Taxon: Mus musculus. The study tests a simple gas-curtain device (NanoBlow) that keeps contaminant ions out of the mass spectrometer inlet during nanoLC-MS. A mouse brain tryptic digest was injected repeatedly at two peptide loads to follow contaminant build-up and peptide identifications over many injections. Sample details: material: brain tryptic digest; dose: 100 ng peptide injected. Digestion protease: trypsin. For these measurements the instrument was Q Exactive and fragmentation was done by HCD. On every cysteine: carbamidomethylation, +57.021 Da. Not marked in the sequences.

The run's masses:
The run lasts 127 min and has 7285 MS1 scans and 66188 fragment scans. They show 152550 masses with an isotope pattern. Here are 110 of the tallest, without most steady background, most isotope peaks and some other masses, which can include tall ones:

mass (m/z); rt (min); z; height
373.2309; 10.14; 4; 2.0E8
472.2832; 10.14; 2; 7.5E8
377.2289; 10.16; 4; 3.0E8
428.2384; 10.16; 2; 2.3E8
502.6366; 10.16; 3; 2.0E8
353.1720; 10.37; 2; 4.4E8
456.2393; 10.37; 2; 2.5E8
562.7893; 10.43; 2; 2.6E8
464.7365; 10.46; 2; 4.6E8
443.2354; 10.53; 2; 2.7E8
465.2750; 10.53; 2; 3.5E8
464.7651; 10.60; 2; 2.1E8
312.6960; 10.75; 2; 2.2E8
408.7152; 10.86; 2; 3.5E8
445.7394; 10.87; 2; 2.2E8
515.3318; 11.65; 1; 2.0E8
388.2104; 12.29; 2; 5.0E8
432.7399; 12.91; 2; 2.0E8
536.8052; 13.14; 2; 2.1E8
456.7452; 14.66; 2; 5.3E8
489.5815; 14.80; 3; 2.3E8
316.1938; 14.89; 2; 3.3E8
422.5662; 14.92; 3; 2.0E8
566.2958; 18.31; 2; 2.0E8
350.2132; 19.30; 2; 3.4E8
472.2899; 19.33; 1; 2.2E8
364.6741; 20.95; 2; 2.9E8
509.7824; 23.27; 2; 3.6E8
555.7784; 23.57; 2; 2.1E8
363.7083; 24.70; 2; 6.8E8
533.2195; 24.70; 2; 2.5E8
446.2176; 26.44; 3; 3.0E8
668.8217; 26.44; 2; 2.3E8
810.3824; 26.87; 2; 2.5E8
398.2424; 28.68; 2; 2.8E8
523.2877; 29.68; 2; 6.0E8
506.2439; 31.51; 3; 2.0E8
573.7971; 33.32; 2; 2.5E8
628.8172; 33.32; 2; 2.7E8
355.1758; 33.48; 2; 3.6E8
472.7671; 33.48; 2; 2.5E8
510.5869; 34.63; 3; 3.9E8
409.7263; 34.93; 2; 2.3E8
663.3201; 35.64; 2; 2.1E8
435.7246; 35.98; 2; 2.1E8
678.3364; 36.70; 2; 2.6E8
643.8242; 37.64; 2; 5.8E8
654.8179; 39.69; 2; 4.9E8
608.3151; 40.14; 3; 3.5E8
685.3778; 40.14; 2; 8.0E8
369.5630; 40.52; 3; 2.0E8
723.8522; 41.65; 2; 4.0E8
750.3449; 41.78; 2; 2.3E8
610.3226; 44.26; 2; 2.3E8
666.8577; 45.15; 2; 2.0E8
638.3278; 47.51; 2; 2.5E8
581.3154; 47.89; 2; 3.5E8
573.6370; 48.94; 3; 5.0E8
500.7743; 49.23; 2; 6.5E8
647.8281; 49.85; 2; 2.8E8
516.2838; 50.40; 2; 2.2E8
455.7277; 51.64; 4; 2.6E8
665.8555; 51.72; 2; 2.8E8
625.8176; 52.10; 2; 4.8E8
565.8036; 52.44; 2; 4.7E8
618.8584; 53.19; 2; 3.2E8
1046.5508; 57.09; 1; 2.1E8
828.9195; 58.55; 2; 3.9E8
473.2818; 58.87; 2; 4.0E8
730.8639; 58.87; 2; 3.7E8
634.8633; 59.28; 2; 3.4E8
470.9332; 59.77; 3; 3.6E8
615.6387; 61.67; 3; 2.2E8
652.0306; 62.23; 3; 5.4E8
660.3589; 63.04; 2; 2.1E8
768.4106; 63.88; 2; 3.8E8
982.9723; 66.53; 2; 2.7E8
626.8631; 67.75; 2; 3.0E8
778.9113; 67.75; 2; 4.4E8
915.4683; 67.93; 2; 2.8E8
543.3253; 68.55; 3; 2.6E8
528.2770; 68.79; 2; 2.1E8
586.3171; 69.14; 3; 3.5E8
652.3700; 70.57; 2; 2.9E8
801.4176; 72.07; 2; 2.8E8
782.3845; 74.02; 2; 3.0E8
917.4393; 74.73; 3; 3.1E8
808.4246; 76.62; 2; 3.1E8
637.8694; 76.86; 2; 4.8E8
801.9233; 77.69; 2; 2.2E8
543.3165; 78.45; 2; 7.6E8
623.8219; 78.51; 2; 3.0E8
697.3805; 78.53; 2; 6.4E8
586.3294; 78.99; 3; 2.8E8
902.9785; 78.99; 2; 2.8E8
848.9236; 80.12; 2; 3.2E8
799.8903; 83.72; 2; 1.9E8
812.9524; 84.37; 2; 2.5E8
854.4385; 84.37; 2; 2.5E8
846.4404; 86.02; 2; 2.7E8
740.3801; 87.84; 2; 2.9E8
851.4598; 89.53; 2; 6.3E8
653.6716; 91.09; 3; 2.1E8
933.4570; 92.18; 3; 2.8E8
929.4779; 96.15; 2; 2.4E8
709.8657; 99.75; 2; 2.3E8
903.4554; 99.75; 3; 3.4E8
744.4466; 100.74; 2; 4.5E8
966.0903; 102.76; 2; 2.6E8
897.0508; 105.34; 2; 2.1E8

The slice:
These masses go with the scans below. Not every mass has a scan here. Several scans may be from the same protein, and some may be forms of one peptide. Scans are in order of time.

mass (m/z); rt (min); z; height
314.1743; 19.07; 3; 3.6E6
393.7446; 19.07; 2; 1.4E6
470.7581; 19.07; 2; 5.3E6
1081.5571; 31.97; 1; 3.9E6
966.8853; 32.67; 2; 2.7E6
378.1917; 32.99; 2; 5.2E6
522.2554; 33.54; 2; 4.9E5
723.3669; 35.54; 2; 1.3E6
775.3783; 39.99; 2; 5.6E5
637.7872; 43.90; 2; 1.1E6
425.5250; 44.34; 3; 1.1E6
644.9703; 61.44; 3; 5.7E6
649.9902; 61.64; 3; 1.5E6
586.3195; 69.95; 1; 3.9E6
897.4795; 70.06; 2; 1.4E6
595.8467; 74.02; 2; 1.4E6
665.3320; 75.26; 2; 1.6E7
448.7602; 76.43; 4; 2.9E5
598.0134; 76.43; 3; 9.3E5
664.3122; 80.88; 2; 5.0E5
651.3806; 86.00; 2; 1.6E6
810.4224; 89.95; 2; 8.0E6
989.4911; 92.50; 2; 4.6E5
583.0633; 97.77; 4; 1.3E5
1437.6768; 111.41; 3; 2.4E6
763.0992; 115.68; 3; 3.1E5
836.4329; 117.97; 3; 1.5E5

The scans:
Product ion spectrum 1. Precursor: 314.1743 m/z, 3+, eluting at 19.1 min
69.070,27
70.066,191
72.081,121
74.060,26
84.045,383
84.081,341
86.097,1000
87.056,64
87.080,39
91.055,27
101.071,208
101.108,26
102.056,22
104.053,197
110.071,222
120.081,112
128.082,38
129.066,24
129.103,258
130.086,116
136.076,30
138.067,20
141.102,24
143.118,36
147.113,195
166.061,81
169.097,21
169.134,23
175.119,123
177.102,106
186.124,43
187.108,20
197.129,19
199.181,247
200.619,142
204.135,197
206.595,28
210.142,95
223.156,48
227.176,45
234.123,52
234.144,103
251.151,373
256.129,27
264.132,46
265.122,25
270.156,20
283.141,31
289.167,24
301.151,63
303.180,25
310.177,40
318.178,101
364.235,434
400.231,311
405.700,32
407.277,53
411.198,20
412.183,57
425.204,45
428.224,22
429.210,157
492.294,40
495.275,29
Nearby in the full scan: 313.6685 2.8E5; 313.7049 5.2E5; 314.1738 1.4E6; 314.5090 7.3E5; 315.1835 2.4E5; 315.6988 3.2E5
Match: IHLMQNGK (99%)
From: Synaptotagmin-1 (Syt1, P46096) (or a close relative)
Explained peaks: y1(2+) 74.060; immonium Q-NH3 84.045; immonium K-NH3 84.081; immonium L/I 86.097; immonium N 87.056; immonium Q 101.071; immonium K 101.108; immonium M 104.053; immonium H 110.071; y1-H2O 129.103; y1-NH3 130.086; y1 147.113; y2-H2O 186.124; y2-NH3 187.108; y2 204.135; a2 223.156; b2 251.151; y3-NH3 301.151; y3 318.178; b3 364.235; y7-NH3(2+) 405.700; y4-H2O 428.224; y4-NH3 429.210; b4 495.275

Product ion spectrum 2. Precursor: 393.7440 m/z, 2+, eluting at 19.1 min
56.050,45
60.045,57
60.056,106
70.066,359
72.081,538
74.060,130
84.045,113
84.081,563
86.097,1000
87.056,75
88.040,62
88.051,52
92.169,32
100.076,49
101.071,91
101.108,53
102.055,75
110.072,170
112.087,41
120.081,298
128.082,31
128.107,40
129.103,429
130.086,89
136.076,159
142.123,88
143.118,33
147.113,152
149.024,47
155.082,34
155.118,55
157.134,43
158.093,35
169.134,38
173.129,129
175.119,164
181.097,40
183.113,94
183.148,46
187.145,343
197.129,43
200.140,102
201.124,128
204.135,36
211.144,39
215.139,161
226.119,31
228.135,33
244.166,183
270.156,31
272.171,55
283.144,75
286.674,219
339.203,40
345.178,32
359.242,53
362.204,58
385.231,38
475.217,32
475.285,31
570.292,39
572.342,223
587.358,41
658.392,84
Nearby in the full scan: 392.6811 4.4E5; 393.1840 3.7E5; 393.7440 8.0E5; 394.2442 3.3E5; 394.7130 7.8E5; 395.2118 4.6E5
Match: not identified

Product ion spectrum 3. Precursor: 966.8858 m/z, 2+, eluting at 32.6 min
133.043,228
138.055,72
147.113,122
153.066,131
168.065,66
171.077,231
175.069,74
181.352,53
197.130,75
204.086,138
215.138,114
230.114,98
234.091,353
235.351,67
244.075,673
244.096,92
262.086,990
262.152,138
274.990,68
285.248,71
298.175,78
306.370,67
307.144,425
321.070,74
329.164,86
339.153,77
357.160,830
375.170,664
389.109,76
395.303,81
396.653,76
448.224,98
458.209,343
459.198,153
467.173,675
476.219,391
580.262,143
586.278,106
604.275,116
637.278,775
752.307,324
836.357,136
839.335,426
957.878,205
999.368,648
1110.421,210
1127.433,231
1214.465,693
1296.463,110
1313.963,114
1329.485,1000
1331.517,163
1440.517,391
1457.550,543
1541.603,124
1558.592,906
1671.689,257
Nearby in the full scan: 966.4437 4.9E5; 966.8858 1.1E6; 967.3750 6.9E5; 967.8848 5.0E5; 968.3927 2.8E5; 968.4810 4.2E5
Match: CTLTQDSQCSDGLCCK (99%)
From: Disintegrin and metalloproteinase domain-containing protein 22 (Adam22, Q9R1V6)
Explained peaks: a1 133.043; y1 147.113; internal TL-H2O 197.130; internal TL 215.138; internal TQ 230.114; a2 234.091; b2-H2O 244.075; b2 262.086; y2 307.144; internal CC 321.070; b3-H2O 357.160; b3 375.170; a4 448.224; b4-H2O 458.209; y3 467.173; b4 476.219; y4 580.262; b5 604.275; y5 637.278; y6 752.307; y14(2+) 836.357; y7 839.335; precursor-H2O(2+) 957.878; y8 999.368; y9-NH3 1110.421; y9 1127.433; y10 1214.465; y11 1329.485; y12-NH3 1440.517; y12 1457.550; y13 1558.592; y14 1671.689

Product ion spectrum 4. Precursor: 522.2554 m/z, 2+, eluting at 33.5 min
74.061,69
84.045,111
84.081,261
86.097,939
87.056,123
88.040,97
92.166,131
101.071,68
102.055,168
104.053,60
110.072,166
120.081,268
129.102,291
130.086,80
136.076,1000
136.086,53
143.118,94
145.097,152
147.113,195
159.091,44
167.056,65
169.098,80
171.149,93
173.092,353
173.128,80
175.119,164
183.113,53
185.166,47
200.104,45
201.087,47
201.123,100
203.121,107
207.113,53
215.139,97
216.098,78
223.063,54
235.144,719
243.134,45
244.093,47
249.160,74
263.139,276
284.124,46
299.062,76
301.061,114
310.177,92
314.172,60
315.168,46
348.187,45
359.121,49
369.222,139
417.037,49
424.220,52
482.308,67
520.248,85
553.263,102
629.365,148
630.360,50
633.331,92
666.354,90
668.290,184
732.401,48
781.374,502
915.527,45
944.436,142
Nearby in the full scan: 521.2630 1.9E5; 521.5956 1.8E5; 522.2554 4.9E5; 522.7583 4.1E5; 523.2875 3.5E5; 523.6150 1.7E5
Match: VYLDENYK (99%)
From: Inositol polyphosphate-5-phosphatase A (Inpp5a, Q7TNC9)
Explained peaks: immonium E-H2O 84.045; immonium K-NH3 84.081; immonium L/I 86.097; immonium N 87.056; immonium D 88.040; immonium E 102.055; y1-H2O 129.102; y1-NH3 130.086; immonium Y 136.076; y1 147.113; internal EN-CO 216.098; a2 235.144; internal EN 244.093; b2 263.139; y2 310.177; internal DEN 359.121; y3 424.220; y4 553.263; y5 668.290; y6 781.374; y7 944.436

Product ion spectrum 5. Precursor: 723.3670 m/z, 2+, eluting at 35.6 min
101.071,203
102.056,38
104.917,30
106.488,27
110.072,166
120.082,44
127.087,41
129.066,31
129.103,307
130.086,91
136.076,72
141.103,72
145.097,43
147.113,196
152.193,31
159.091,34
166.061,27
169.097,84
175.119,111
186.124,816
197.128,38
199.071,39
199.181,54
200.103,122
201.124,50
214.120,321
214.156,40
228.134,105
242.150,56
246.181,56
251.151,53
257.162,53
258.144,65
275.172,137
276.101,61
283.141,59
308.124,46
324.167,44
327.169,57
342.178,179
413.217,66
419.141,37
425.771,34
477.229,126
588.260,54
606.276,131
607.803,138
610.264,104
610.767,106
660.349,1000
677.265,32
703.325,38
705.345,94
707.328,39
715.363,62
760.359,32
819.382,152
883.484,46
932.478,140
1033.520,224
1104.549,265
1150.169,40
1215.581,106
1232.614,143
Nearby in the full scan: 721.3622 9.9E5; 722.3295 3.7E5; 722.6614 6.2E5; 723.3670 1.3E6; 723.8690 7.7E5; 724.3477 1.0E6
Match: NVQATLNVESDQK (99%)
From: Protein phosphatase 1 regulatory subunit 17 (Ppp1r17, Q9Z2E4)
Explained peaks: immonium Q 101.071; immonium E 102.056; y1-H2O 129.103; y1-NH3 130.086; y1 147.113; a2 186.124; internal QA 200.103; b2 214.120; internal VQ 228.134; y2-H2O 257.162; y2-NH3 258.144; y2 275.172; b3-H2O 324.167; b3 342.178; b4 413.217; y4 477.229; y5-H2O 588.260; y5 606.276; y11-H2O(2+) 607.803; y6 705.345; y7 819.382; y8 932.478; y9 1033.520; y10 1104.549; y11-NH3 1215.581; y11 1232.614

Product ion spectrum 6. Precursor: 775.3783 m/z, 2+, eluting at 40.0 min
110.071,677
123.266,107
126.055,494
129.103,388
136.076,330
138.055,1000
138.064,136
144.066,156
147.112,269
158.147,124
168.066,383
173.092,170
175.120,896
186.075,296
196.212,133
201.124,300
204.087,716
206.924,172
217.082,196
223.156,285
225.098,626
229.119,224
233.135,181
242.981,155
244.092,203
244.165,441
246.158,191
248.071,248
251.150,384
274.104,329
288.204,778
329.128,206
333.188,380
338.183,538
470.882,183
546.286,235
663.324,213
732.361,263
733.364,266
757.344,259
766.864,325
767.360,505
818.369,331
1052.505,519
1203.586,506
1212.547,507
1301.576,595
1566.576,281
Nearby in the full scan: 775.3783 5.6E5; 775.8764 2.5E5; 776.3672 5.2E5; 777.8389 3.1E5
Match: SHIAHWWSPDGTR (98%)
From: A-type potassium channel modulatory protein DPP6 (Dpp6, Q9Z218)
Explained peaks: immonium H 110.071; y1 175.120; b2 225.098; internal DGT 274.104; y3 333.188; b3 338.183; b5 546.286; y11(2+) 663.324; b6 732.361; precursor-NH3(2+) 766.864; precursor-NH3(2+) 13C 767.360; y7 818.369; y10 1212.547

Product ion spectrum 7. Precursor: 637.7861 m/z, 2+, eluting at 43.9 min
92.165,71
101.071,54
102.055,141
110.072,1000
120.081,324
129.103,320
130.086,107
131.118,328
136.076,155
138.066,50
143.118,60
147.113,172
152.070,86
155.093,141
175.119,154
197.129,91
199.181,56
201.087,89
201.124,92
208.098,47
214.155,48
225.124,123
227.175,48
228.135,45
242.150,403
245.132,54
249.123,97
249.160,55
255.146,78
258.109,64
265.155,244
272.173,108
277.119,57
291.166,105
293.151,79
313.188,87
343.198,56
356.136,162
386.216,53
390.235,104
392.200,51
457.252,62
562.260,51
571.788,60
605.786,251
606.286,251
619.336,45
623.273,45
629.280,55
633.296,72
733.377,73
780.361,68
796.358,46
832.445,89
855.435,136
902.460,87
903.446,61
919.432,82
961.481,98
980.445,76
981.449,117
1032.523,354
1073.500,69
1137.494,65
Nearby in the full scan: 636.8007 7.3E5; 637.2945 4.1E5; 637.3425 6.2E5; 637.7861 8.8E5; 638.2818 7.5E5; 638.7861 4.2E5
Match: HW[Dioxidation]SDM[Oxidation]LANPR (75%)
From: Synaptotagmin-1 (Syt1, P46096) (or a close relative), if the peptide is right
Explained peaks: immonium H 110.072; y1 175.119; y2-NH3 255.146; y2 272.173; b2 356.136; y3 386.216; y4 457.252; precursor-CH4SO(2+) 605.786; precursor-CH4SO(2+) 13C 606.286; precursor-NH3(2+) 629.280; y8-CH4SO 855.435; y8 919.432; y9-CH4SO 1073.500; y9 1137.494

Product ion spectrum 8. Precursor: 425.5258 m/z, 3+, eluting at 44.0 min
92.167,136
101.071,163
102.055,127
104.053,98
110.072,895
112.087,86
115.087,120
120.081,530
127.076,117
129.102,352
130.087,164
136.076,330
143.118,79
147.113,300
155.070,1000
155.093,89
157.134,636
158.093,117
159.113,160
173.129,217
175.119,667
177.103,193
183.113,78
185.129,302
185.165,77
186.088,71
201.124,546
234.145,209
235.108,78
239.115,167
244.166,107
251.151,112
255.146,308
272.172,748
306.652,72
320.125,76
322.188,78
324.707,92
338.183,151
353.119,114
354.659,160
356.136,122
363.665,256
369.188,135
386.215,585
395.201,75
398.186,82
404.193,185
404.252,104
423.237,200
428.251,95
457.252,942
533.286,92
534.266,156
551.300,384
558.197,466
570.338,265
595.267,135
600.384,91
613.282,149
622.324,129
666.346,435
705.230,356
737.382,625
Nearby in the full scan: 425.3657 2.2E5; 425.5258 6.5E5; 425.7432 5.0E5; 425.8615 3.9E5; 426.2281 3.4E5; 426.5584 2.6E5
Match: HW[Dioxidation]SDM[Oxidation]LANPR (90%)
From: Synaptotagmin-1 (Syt1, P46096) (or a close relative)
Explained peaks: immonium M 104.053; immonium H 110.072; immonium R-NH3 112.087; y1-NH3 158.093; y1 175.119; y2-NH3 255.146; y2 272.172; b5(2+) 353.119; b2 356.136; y3-NH3 369.188; y3 386.215; precursor-CH4SO(3+) 404.193; y4 457.252; b4 558.197; y5 570.338; b5 705.230

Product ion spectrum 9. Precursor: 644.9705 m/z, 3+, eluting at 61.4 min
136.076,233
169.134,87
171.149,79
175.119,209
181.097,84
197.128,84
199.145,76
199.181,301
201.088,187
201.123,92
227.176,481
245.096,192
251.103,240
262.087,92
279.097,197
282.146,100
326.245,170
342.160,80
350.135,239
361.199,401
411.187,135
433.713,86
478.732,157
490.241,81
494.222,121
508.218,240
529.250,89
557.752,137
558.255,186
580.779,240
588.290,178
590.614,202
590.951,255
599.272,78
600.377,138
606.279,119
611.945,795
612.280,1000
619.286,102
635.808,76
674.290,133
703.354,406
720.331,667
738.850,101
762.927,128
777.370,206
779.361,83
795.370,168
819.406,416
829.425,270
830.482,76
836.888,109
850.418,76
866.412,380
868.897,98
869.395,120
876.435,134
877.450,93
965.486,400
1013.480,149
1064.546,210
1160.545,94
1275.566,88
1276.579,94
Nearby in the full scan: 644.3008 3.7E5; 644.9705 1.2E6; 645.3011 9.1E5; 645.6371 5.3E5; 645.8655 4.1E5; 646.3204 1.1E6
Match: VPM[Oxidation]NTVDFGHVTEEWR (99%)
From: Synaptotagmin-1 (Syt1, P46096)
Explained peaks: a2 169.134; y1 175.119; b2 197.128; y2 361.199; y7(2+) 478.732; y3 490.241; b10(2+) 557.752; b10(2+) 13C 558.255; y9(2+) 580.779; y15(3+) 611.945; y15(3+) 13C 612.280; y4 619.286; y5 720.331; y13(2+) 795.370; y6 819.406; y14-CH4SO(2+) 836.888; y14(2+) 868.897; y14(2+) 13C 869.395; y8 1013.480; y9 1160.545; y10 1275.566; y10 13C 1276.579

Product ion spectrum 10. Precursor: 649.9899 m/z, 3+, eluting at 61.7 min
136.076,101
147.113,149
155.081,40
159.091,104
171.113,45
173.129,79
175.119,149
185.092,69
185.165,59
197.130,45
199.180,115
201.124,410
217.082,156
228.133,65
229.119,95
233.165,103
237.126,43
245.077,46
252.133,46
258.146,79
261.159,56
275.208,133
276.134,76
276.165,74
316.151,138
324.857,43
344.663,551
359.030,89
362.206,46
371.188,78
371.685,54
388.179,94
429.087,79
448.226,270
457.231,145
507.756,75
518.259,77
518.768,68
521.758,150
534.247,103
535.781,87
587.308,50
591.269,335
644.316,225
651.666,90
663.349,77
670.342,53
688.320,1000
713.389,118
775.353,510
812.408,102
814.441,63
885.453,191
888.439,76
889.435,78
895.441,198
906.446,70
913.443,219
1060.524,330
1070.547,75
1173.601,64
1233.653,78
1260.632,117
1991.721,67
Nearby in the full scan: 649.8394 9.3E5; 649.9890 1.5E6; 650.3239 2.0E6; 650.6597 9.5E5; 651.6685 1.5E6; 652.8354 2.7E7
Match: RPEFGGPATFLSPGGACAR (99%)
From: Capping protein inhibiting regulator of actin like (Cracdl, E9Q3M9)
Explained peaks: internal GP 155.081; internal LS-CO 173.129; y1 175.119; internal SP 185.092; internal LS 201.124; internal FL-CO 233.165; internal FL 261.159; y7(2+) 344.663; internal TFL 362.206; b7(2+) 371.188; y8(2+) 388.179; b9-H2O(2+) 448.226; b9(2+) 457.231; y10(2+) 518.259; b10-H2O(2+) 521.758; y5 534.247; b11(2+) 587.308; y6 591.269; b6 644.316; b13-H2O(2+) 670.342; y7 688.320; y8 775.353; b8 812.408; y9 888.439; y9 13C 889.435; b9-H2O 895.441; b10 1060.524; b11 1173.601; b12 1260.632

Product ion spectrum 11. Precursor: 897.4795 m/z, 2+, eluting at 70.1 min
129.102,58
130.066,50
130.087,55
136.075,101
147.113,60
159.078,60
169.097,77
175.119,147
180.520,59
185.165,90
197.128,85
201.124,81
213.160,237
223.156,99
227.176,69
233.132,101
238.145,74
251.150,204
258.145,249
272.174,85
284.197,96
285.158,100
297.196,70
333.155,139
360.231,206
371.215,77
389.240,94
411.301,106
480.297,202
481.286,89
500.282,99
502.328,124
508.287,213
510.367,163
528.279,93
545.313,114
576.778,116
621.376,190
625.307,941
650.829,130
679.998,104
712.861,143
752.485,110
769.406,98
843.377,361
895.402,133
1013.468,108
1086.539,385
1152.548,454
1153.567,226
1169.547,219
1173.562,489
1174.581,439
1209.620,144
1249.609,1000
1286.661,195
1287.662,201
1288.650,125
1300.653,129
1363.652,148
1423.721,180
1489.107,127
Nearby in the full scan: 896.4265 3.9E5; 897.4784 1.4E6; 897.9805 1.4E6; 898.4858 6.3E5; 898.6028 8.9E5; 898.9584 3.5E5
Match: SAVLHLSPYVNYQFR (99%)
From: Neurofascin (Nfasc, Q810U3)
Explained peaks: immonium Y 136.075; b2 159.078; y1 175.119; b3 258.145; internal AVL 284.197; a5 480.297; b5 508.287; b6 621.376; y8 1086.539; y9 1173.562; y10 1286.661; y10 13C 1287.662; y11 1423.721

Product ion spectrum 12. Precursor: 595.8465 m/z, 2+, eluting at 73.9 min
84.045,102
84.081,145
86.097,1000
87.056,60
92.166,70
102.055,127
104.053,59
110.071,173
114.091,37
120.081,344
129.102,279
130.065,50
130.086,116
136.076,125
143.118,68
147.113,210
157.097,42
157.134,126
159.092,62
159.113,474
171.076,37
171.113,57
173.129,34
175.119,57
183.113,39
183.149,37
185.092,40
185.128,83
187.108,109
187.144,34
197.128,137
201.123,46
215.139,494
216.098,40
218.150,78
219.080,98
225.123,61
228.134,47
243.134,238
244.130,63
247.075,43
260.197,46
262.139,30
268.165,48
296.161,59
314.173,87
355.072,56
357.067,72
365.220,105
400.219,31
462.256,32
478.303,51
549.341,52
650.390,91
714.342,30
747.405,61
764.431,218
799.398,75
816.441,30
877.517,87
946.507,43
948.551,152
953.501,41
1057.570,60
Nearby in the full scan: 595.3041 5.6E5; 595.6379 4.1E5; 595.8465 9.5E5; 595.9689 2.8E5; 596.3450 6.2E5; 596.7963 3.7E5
Match: ELALNTALFAK (99%)
From: Sorting nexin-1 (Snx1, Q9WV80)
Explained peaks: immonium E-H2O 84.045; immonium K-NH3 84.081; immonium L/I 86.097; immonium N 87.056; a1 102.055; immonium F 120.081; y1-H2O 129.102; y1-NH3 130.086; y1 147.113; internal LA-CO 157.134; internal LA 185.128; y2-NH3 201.123; a2 215.139; internal NT 216.098; y2 218.150; b2-H2O 225.123; internal LN 228.134; b2 243.134; b3-H2O 296.161; b3 314.173; y3 365.220; internal ALNT 400.219; y4 478.303; y5 549.341; y6 650.390; y7-NH3 747.405; y7 764.431; y8 877.517; y9 948.551

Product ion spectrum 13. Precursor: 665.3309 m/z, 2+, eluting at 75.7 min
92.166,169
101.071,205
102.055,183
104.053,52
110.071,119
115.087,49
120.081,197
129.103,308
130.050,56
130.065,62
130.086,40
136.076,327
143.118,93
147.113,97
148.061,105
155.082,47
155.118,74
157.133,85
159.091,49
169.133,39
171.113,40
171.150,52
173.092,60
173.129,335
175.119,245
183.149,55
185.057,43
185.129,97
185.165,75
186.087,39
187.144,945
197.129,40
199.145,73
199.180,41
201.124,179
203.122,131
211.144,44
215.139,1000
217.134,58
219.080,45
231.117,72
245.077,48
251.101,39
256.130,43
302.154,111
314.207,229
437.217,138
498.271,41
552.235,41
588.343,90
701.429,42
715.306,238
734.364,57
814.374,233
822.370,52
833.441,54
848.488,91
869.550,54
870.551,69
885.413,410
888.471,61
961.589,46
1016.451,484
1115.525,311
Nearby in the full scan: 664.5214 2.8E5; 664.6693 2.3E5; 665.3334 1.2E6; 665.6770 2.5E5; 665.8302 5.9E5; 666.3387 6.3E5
Match: TLVMAVYDFDR (99%)
From: Synaptotagmin-1 (Syt1, P46096)
Explained peaks: immonium M 104.053; immonium F 120.081; immonium Y 136.076; internal AV-CO 143.118; internal AV 171.113; y1 175.119; a2 187.144; b2-H2O 197.129; internal VM-CO 203.122; b2 215.139; internal VM 231.117; internal VMA 302.154; b3 314.207; y3 437.217; b5-H2O 498.271; y5 715.306; y6 814.374; y7 885.413; y8 1016.451; y9 1115.525

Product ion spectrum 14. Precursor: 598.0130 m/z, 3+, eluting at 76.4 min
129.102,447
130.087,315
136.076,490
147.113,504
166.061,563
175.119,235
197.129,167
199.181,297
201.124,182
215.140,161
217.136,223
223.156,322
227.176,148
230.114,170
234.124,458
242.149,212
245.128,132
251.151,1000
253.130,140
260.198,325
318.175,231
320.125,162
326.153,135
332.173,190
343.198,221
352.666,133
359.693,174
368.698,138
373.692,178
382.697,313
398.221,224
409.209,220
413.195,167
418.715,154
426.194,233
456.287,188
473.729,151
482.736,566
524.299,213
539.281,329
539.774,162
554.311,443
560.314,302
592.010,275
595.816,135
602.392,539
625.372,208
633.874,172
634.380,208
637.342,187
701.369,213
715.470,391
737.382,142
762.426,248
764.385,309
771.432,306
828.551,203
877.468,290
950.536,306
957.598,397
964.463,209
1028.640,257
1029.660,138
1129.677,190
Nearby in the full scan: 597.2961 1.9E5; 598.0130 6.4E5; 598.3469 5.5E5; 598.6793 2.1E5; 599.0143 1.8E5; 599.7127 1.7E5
Match: IHFQHTAELITQLIK (99%)
From: A-type potassium channel modulatory protein DPP6 (Dpp6, Q9Z218)
Explained peaks: y1-H2O 129.102; y1-NH3 130.087; y1 147.113; internal IT-H2O 197.129; internal LI-CO 199.181; internal IT 215.140; a2 223.156; internal LI 227.176; internal TQ 230.114; internal QL 242.149; b2 251.151; y2 260.198; b5(2+) 332.173; internal ITQ 343.198; b6-H2O(2+) 373.692; b6(2+) 382.697; b3 398.221; b7-H2O(2+) 409.209; internal HFQ 413.195; b8-H2O(2+) 473.729; b8(2+) 482.736; b9(2+) 539.281; y14(3+) 560.314; precursor-H2O(3+) 592.010; b10(2+) 595.816; y5 602.392; y11-NH3(2+) 625.372; y11(2+) 633.874; y11(2+) 13C 634.380; b11-H2O(2+) 637.342; b12-H2O(2+) 701.369; y6 715.470; y13-H2O(2+) 762.426; b6 764.385; y13(2+) 771.432; y7 828.551; y8 957.598; b8 964.463; y9 1028.640; y10 1129.677

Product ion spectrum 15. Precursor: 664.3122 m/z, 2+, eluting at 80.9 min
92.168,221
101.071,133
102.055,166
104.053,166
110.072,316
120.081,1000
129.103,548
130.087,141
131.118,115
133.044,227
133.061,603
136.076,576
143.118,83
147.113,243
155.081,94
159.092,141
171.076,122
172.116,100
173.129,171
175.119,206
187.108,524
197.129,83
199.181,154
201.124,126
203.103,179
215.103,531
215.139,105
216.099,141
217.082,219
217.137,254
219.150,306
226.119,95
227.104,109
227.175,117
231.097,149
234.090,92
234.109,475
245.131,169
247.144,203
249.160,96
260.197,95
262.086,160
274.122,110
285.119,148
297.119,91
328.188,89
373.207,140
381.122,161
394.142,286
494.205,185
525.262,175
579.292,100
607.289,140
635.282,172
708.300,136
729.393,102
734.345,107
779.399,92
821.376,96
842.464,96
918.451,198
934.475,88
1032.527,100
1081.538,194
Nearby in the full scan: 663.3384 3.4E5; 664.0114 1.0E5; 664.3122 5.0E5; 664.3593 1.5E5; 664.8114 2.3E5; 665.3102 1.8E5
Match: DVLCGYLLCTN (99%)
From: Disintegrin and metalloproteinase domain-containing protein 22 (Adam22, Q9R1V6)
Explained peaks: immonium C(cam) 133.044; y1 133.061; immonium Y 136.076; a2 187.108; b2 215.103; y2-H2O 216.099; y2-NH3 217.082; y2 234.109; b3 328.188; internal CGY 381.122; y3 394.142; internal LCGY 494.205; b6 708.300; b8 934.475

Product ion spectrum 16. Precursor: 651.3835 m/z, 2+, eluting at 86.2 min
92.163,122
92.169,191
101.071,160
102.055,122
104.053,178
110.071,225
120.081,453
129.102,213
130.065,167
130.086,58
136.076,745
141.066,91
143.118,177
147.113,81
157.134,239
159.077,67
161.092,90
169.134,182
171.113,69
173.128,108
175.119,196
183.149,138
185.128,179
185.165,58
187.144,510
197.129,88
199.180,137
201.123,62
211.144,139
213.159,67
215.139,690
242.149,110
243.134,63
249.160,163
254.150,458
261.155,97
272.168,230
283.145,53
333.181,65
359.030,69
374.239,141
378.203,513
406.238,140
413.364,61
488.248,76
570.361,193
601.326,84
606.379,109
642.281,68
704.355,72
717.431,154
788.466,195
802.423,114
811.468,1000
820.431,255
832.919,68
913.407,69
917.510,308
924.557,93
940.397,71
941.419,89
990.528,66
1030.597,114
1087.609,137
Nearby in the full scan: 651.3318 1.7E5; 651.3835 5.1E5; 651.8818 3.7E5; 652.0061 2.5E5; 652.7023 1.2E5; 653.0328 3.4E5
Match: TLYIPILSEPR (95%)
From: LysM and putative peptidoglycan-binding domain-containing protein 1 (Lysmd1, Q9D0E3)
Explained peaks: immonium E 102.055; immonium Y 136.076; internal LS-CO 173.128; y1 175.119; internal IP-CO 183.149; a2 187.144; b2-H2O 197.129; internal LS 201.123; internal IP 211.144; b2 215.139; y2 272.168; b3 378.203; y7(2+) 406.238; y4 488.248; y5 601.326; y7 811.468; y8 924.557; y9 1087.609
Probable second peptide in the scan: GTLIEAFPVLGGK (2+, m/z 651.38): y1 147.113; b2 159.077; y3 261.155; y4 374.239; y6 570.361; y7 717.431; y8 788.466; y9 917.510; y10 1030.597

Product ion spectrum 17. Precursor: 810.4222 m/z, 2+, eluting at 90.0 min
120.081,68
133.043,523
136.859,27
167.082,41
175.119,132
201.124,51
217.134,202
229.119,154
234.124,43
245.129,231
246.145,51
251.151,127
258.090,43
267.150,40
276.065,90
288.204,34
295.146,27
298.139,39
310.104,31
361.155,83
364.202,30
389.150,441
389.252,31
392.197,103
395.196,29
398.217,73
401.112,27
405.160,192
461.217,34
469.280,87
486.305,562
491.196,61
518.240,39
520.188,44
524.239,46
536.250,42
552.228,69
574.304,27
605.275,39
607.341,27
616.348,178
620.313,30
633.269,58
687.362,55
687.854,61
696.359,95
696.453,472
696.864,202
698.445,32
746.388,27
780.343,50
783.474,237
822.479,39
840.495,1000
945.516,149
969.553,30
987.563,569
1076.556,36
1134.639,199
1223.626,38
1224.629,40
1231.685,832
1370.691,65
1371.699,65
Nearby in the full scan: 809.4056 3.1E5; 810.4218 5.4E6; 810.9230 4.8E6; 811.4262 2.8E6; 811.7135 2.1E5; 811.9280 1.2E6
Match: LDCPFFGSPIPTLR (99%)
From: Neurofascin (Nfasc, Q810U3)
Explained peaks: immonium F 120.081; immonium C(cam) 133.043; y1 175.119; a2 201.124; internal PF-CO 217.134; b2 229.119; internal PF 245.129; internal CP 258.090; internal FF-CO 267.150; internal DC 276.065; y2 288.204; internal FF 295.146; a3 361.155; b3 389.150; y3 389.252; internal PFF 392.197; internal CPF 405.160; y4-NH3 469.280; y4 486.305; internal DCPF 520.188; internal PFFGS 536.250; internal CPFF 552.228; a5 605.275; y11-H2O(2+) 607.341; y11(2+) 616.348; b5 633.269; y12-H2O(2+) 687.362; y12-NH3(2+) 687.854; y12(2+) 696.359; b6 780.343; y7 783.474; y8-H2O 822.479; y8 840.495; y9-H2O 969.553; y9 987.563; y10 1134.639; y11 1231.685

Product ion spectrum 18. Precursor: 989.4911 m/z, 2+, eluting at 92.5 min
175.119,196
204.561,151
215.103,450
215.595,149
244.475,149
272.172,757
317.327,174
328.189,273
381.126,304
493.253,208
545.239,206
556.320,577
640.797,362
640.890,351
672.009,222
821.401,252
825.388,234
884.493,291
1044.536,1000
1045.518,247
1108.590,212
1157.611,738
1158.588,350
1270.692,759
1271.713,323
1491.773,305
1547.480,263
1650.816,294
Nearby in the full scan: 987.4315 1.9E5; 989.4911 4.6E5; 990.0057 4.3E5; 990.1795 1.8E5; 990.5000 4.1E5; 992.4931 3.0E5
Match: DVLCGYLLCTNIGNIPR (90%)
From: Disintegrin and metalloproteinase domain-containing protein 22 (Adam22, Q9R1V6)
Explained peaks: y1 175.119; b2 215.103; y2 272.172; b3 328.189; b5 545.239; y5 556.320; y8 884.493; y9 1044.536; y10 1157.611; y11 1270.692; y14 1650.816

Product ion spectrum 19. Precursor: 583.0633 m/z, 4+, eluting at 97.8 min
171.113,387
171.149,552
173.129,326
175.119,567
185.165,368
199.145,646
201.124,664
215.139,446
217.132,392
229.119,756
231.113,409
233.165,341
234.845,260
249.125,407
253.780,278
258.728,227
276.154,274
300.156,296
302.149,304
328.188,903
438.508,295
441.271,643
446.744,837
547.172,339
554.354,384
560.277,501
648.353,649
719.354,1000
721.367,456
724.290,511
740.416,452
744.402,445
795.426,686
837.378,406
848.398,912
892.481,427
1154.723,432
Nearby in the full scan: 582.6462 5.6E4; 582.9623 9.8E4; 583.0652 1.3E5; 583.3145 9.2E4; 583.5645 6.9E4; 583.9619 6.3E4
Match: VVELLADIVQNSSLEDSQIEK (90%)
From: Cytochrome b-c1 complex subunit 1, mitochondrial (Uqcrc1, Q9CZ13)
Explained peaks: a2 171.149; b2 199.145; y2 276.154; internal LAD 300.156; b3 328.188; b4 441.271; b5 554.354; y6 719.354; b7 740.416; y7 848.398

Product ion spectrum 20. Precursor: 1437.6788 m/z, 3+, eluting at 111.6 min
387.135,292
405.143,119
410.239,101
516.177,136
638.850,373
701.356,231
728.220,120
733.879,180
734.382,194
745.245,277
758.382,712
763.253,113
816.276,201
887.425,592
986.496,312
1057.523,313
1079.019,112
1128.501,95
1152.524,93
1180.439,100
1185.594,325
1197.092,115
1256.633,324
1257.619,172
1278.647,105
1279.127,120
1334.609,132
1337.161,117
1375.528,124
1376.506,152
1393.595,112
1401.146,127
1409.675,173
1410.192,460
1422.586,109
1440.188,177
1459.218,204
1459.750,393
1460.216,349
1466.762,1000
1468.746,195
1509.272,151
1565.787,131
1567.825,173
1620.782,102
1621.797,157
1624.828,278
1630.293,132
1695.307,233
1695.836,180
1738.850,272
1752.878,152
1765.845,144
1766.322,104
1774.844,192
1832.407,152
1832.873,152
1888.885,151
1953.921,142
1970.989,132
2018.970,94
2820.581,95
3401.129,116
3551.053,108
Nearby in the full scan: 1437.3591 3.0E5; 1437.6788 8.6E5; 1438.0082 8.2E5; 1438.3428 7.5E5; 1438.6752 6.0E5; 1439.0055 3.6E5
Match: EM[Oxidation]QENDASMQNVVFDYLHATAFQGTPLAQAVEGPSENVR isolated at M+1 (85%)
From: Cytochrome b-c1 complex subunit 1, mitochondrial (Uqcrc1, Q9CZ13)
Explained peaks: b3-H2O 387.135; b3 405.143; internal PLAQ 410.239; b4-H2O 516.177; y6 701.356; y14(2+) 733.879; y14(2+) 13C 734.382; b6-H2O 745.245; y7 758.382; b6 763.253; b7-H2O 816.276; y8 887.425; y9 986.496; y10 1057.523; b10 1180.439; y11 1185.594; y23(2+) 1197.092; y12 1256.633; y24(2+) 1278.647; b12-H2O 1375.528; b12-NH3 1376.506; y26(2+) 1409.675; y27(2+) 1459.218; y14 1466.762; y29(2+) 1565.787; y15 1567.825; y30-H2O(2+) 1620.782; y16 1624.828; y31(2+) 1695.307; y32(2+) 1738.850; y17 1752.878; y33-NH3(2+) 1765.845; y35(2+) 1888.885; y19 1970.989

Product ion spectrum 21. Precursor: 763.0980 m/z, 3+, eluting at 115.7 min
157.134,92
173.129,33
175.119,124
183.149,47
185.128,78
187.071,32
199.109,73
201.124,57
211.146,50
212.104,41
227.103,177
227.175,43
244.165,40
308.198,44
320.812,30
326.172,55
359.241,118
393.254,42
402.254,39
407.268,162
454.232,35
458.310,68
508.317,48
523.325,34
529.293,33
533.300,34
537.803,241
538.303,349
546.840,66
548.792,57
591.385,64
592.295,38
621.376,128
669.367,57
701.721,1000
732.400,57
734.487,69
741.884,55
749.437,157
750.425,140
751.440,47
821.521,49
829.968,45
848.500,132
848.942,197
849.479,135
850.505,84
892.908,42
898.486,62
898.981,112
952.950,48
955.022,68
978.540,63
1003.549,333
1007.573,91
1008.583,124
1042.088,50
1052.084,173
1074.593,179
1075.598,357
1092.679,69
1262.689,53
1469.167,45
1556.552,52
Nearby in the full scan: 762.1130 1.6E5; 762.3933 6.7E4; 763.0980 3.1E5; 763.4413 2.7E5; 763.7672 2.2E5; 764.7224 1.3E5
Match: LAPPLVTLLSGEPEVQYVALR and a sodium ion in place of a proton (+21.982 Da), position not fixed by the fragments (90%)
From: AP-2 complex subunit beta (Ap2b1, Q9DBG3)
Explained peaks: a2 157.134; y1 175.119; b2 185.128; internal PPL 308.198; internal PEV 326.172; y3 359.241; internal PPLV 407.268; internal PEVQ 454.232; y4 458.310; internal PPLVT 508.317; y9-NH3(2+) 529.293; y9(2+) 537.803; b6 591.385; y5 621.376; y18(3+) 669.367; y19(3+) 701.721; y6-NH3 732.400; y13(2+) 741.884; y6 749.437; y7 848.500; y15(2+) 848.942; y16(2+) 898.486; y16(2+) 13C 898.981; y17(2+) 955.022; y18(2+) 1003.549; y19(2+) 1052.084; y9 1074.593

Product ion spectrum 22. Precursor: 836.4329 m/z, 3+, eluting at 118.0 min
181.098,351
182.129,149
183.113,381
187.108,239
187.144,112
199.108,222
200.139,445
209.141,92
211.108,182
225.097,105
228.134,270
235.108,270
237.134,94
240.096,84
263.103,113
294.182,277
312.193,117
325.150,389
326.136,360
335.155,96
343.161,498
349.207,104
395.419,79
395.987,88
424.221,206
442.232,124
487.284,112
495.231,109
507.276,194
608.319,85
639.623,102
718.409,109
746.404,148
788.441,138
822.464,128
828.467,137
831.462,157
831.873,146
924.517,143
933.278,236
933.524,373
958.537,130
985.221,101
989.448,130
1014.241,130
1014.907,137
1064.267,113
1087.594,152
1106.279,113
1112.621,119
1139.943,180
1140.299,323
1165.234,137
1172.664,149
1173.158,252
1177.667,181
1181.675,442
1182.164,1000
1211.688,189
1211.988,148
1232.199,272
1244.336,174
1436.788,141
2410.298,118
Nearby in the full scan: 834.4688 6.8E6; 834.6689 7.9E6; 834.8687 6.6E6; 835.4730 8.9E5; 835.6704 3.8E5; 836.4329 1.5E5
Match: LNLLEYHVQKSWECLADLFK isolated at M+1 (20%); alternatively PTGSAETGNPAPPGAVRCVLGERGR isolated at M+1 (10%)
From: ATP-binding cassette sub-family A member 13 (Abca13, Q5SSE9), if the peptide is right
Explained peaks for the leading candidate: a2 200.139; b2-NH3 211.108; b2 228.134; y2 294.182; b7(2+) 442.232; a6 718.409; b6 746.404

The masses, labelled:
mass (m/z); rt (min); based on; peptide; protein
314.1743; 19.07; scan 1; IHLMQNGK; Syt1 (or a close relative)
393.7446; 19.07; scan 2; unassigned; -
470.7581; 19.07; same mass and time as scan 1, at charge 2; IHLMQNGK; Syt1 (or a close relative)
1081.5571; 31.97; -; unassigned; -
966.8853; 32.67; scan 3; CTLTQDSQCSDGLCCK; Adam22
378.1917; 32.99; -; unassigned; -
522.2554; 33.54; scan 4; VYLDENYK; Inpp5a
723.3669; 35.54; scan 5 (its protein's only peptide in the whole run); NVQATLNVESDQK; Ppp1r17 (rests on one peptide)
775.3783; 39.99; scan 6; SHIAHWWSPDGTR; Dpp6
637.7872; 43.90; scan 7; HW[Dioxidation]SDM[Oxidation]LANPR (uncertain); Syt1 (or a close relative), if the peptide is right
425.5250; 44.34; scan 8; HW[Dioxidation]SDM[Oxidation]LANPR; Syt1 (or a close relative)
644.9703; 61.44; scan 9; VPM[Oxidation]NTVDFGHVTEEWR; Syt1
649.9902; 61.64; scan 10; RPEFGGPATFLSPGGACAR; Cracdl
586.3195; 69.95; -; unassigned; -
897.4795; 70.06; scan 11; SAVLHLSPYVNYQFR; Nfasc
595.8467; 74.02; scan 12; ELALNTALFAK; Snx1
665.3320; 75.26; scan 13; TLVMAVYDFDR; Syt1
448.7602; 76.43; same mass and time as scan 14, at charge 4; IHFQHTAELITQLIK; Dpp6
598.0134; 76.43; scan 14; IHFQHTAELITQLIK; Dpp6
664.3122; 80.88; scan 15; DVLCGYLLCTN; Adam22
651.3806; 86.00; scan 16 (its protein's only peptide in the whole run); TLYIPILSEPR; Lysmd1 (rests on one peptide)
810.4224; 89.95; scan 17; LDCPFFGSPIPTLR; Nfasc
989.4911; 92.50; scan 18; DVLCGYLLCTNIGNIPR; Adam22
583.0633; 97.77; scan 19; VVELLADIVQNSSLEDSQIEK; Uqcrc1
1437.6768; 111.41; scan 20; EM[Oxidation]QENDASMQNVVFDYLHATAFQGTPLAQAVEGPSENVR isolated at M+1; Uqcrc1
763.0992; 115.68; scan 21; LAPPLVTLLSGEPEVQYVALR with a sodium ion in place of a proton (+21.982 Da) (unlocalised); Ap2b1
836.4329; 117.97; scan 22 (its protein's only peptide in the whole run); LNLLEYHVQKSWECLADLFK isolated at M+1 (only a guess); Abca13, if the peptide is right (rests on one peptide)

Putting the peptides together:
- Scans 1, 8, 9 and 13: 4 peptides of Synaptotagmin-1 (Syt1, P46096). These scans cover residues 223-233, 245-260, 314-321 and 389-398 of its 421 residues. 2 of the peptides could also come from a close relative. Scan 7 may belong here too.
- Scans 3, 15 and 18: 3 peptides of Disintegrin and metalloproteinase domain-containing protein 22 (Adam22, Q9R1V6). These scans cover residues 475-490 and 595-611 of its 904 residues.
- Scans 6 and 14: 2 peptides of A-type potassium channel modulatory protein DPP6 (Dpp6, Q9Z218). These scans cover residues 239-251 and 734-748 of its 804 residues.
- Scans 11 and 17: 2 peptides of Neurofascin (Nfasc, Q810U3). These scans cover residues 450-463 and 687-701 of its 1240 residues.
- Scans 19 and 20: 2 peptides of Cytochrome b-c1 complex subunit 1, mitochondrial (Uqcrc1, Q9CZ13). These scans cover residues 143-163 and 171-209 of its 480 residues.